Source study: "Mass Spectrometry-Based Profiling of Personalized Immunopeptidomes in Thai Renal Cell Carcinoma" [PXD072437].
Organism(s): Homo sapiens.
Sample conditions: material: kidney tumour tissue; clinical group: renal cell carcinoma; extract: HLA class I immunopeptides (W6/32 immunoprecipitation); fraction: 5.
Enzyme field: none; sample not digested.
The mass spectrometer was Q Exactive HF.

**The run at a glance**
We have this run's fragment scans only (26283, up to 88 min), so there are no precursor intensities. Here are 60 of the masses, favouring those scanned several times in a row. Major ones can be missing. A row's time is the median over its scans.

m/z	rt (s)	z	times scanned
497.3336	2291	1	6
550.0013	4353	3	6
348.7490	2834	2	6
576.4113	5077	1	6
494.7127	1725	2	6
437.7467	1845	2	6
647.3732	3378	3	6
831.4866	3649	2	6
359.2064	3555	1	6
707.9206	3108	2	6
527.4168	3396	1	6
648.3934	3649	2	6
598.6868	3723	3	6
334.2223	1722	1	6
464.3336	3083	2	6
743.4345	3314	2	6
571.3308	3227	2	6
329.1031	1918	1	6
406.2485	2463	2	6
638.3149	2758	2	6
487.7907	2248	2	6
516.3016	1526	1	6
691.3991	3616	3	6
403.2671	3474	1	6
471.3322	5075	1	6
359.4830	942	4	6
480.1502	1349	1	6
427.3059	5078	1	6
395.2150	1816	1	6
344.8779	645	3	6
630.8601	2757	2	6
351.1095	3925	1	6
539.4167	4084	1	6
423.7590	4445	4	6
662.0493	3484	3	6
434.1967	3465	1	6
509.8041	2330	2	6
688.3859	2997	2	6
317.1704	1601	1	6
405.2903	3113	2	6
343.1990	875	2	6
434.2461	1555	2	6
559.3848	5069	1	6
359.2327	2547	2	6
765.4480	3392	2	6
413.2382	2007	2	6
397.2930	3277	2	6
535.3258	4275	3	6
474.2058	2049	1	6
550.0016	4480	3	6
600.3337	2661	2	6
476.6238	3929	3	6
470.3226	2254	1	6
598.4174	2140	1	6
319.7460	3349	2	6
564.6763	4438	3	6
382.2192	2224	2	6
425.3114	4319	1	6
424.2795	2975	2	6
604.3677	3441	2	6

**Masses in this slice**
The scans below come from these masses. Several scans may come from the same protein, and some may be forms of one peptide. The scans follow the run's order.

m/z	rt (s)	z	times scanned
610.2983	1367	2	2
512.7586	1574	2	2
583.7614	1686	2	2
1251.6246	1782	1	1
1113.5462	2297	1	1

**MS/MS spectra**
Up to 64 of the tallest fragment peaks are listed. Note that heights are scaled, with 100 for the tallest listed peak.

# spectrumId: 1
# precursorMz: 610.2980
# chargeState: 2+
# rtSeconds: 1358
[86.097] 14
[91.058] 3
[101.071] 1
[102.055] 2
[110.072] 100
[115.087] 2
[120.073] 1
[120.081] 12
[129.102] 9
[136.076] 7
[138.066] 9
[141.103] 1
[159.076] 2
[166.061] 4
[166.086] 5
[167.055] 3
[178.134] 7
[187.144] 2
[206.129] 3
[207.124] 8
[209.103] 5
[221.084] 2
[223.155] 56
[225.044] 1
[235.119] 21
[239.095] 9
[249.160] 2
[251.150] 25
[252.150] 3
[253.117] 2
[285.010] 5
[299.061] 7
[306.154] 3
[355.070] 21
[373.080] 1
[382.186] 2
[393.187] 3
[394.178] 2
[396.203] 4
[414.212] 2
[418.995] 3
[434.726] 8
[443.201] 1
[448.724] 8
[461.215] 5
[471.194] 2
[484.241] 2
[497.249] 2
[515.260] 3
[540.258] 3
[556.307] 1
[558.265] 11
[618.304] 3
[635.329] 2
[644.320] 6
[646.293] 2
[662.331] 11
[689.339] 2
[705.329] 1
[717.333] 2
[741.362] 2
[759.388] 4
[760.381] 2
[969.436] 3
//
Best hit: HIYTFPHASF
Estimated confidence: good
Alternatives: HIYTFPHSAF - speculative
More than one sequence is compatible with the scan.
Peak assignments for the first candidate:
ion	m/z
y(1)	166.086
y(2)	253.117
y(4)	461.215
y(5)	558.265
y(6)	705.329
y(8)	969.436
b(2)	251.150
b(3)	414.212
b(4)	515.260
b(5)	662.331
b(6)	759.388
b(7)++	448.724
b(8)++	484.241
y(4)-H2O	443.201
y(5)-H2O	540.258
b(3)-H2O	396.203
b(4)-H2O	497.249
b(5)-H2O	644.320
b(6)-H2O	741.362
a(2)	223.155
internal-AS	159.076
internal-PH-CO	207.124
internal-HA	209.103
internal-PH	235.119
internal-PHA	306.154
internal-FPH	382.186
internal-PHAS	393.187
immonium L/I	86.097
immonium H	110.072
immonium F	120.081
immonium Y	136.076

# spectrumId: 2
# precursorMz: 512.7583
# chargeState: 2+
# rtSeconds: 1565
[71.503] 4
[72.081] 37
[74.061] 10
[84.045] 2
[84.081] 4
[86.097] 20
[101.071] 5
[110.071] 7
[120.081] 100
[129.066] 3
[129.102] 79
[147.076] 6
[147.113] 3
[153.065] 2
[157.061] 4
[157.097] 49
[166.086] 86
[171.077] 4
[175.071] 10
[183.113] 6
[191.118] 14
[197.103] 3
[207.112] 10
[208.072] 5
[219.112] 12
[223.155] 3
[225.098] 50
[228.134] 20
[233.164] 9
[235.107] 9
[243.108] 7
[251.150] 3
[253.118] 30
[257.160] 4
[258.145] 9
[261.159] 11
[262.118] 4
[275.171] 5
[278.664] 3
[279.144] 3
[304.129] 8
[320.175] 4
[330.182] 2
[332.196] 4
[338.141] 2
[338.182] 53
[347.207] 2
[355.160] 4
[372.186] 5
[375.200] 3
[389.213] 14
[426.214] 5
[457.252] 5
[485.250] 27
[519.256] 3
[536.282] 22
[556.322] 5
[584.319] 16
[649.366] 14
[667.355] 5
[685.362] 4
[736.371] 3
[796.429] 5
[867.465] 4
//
Best hit: SHLFVTSSF
Estimated confidence: firm
Peak assignments:
ion	m/z
y(1)	166.086
y(2)	253.118
b(2)	225.098
b(3)	338.182
b(4)	485.250
b(5)	584.319
b(6)	685.362
y(2)-H2O	235.107
b(3)-H2O	320.175
b(6)-H2O	667.355
a(2)	197.103
a(4)	457.252
a(5)	556.322
internal-SS-CO	147.076
internal-SS-H2O	157.061
internal-SS	175.071
internal-HL-CO	223.155
internal-LF-CO	233.164
internal-HL	251.150
internal-LF	261.159
immonium V	72.081
immonium T	74.061
immonium L/I	86.097
immonium H	110.071
immonium F	120.081

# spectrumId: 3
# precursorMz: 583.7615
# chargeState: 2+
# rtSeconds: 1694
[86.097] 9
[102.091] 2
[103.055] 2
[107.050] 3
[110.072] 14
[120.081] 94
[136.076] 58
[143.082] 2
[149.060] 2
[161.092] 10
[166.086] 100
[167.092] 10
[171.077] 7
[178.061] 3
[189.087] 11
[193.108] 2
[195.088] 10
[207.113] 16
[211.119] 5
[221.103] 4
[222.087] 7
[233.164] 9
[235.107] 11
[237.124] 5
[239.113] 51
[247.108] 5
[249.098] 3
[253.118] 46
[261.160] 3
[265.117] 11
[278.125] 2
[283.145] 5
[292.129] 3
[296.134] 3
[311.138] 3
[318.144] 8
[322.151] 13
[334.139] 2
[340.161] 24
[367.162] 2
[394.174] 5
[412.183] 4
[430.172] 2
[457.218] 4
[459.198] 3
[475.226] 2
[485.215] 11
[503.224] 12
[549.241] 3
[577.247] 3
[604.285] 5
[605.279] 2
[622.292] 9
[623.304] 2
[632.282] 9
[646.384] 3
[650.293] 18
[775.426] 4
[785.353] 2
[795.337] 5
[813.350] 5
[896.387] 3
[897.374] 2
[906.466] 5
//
Best hit: THTYFYTSF
Estimated confidence: firm
Peak assignments:
ion	m/z
y(1)	166.086
y(2)	253.118
b(2)	239.113
b(3)	340.161
b(4)	503.224
b(5)	650.293
b(6)	813.350
y(2)-H2O	235.107
b(2)-H2O	221.103
b(3)-H2O	322.151
b(4)-H2O	485.215
b(5)-H2O	632.282
b(6)-H2O	795.337
b(7)-H2O	896.387
a(2)	211.119
a(4)	475.226
internal-TS-CO	161.092
internal-TS-H2O	171.077
internal-TS	189.087
internal-TY-CO	237.124
internal-TY-H2O	247.108
internal-TY	265.117
internal-YF-CO	283.145
internal-YF	311.138
internal-TYF-H2O	394.174
internal-TYF	412.183
internal-HTYF	549.241
immonium H	110.072
immonium F	120.081
immonium Y	136.076
y(1) 13C	167.092

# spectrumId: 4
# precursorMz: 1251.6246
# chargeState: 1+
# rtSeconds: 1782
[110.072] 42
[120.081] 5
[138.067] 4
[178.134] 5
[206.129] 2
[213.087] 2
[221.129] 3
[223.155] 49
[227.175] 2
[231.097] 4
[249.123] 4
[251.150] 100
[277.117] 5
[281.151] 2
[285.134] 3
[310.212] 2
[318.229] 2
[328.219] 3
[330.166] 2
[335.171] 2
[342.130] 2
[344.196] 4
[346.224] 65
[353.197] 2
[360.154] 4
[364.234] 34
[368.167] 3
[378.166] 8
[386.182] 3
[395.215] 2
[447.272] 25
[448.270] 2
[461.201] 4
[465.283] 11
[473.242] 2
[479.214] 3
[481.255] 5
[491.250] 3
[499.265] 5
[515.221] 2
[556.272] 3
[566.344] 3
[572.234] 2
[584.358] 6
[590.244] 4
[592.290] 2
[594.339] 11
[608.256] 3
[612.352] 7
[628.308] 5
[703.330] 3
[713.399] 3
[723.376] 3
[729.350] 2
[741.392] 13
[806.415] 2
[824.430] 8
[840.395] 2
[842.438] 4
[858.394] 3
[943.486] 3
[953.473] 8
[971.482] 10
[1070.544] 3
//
Best hit: HLITFETEVY
Estimated confidence: firm
Peak assignments:
ion	m/z
y(2)	281.151
b(2)	251.150
b(3)	364.234
b(4)	465.283
b(5)	612.352
b(6)	741.392
b(7)	842.438
b(8)	971.482
b(9)	1070.544
b(5)-H2O	594.339
b(6)-H2O	723.376
b(7)-H2O	824.430
b(8)-H2O	953.473
a(2)	223.155
a(5)	584.358
a(6)	713.399
a(8)	943.486
internal-ET-H2O	213.087
internal-TF-CO	221.129
internal-LI	227.175
internal-ET	231.097
internal-TF	249.123
internal-FE	277.117
internal-TEV	330.166
internal-TFE-H2O	360.154
internal-TFE	378.166
internal-TFET	479.214
internal-ITFE	491.250
immonium H	110.072
immonium F	120.081

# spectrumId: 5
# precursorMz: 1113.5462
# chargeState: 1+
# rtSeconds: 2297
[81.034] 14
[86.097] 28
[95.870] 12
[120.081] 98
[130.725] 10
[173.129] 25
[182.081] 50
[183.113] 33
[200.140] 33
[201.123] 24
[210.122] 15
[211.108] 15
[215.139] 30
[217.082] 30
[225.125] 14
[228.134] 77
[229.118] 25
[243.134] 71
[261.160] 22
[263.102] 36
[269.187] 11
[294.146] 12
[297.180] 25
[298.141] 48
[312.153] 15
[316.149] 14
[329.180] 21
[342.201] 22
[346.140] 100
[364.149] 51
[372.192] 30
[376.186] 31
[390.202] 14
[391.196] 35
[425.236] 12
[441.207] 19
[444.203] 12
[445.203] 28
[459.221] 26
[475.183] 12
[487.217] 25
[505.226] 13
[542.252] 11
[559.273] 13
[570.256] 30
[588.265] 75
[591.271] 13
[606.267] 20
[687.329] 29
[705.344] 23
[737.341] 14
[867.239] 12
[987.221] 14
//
Best hit: ELFDTVQVY
Estimated confidence: firm
Peak assignments:
ion	m/z
y(1)	182.081
b(2)	243.134
b(3)	390.202
b(4)	505.226
b(6)	705.344
y(3)-H2O	391.196
b(4)-H2O	487.217
b(5)-H2O	588.265
b(6)-H2O	687.329
a(2)	215.139
internal-DTV-H2O	298.141
internal-DTV	316.149
internal-TVQ	329.180
internal-FDT-H2O	346.140
internal-FDT	364.149
internal-LFD	376.186
immonium L/I	86.097
immonium F	120.081

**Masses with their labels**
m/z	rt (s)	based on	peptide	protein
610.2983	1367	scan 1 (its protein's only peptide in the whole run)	HIYTFPHASF	BTN3A3 (rests on one peptide)
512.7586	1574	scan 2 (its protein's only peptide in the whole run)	SHLFVTSSF	DYNC1I2 (or a close relative) (rests on one peptide)
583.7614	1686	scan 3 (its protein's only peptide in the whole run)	THTYFYTSF	HM13 (rests on one peptide)
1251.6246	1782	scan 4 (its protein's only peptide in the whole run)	HLITFETEVY	STAT3 (rests on one peptide)
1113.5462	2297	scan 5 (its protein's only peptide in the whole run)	ELFDTVQVY	NPRL2 (rests on one peptide)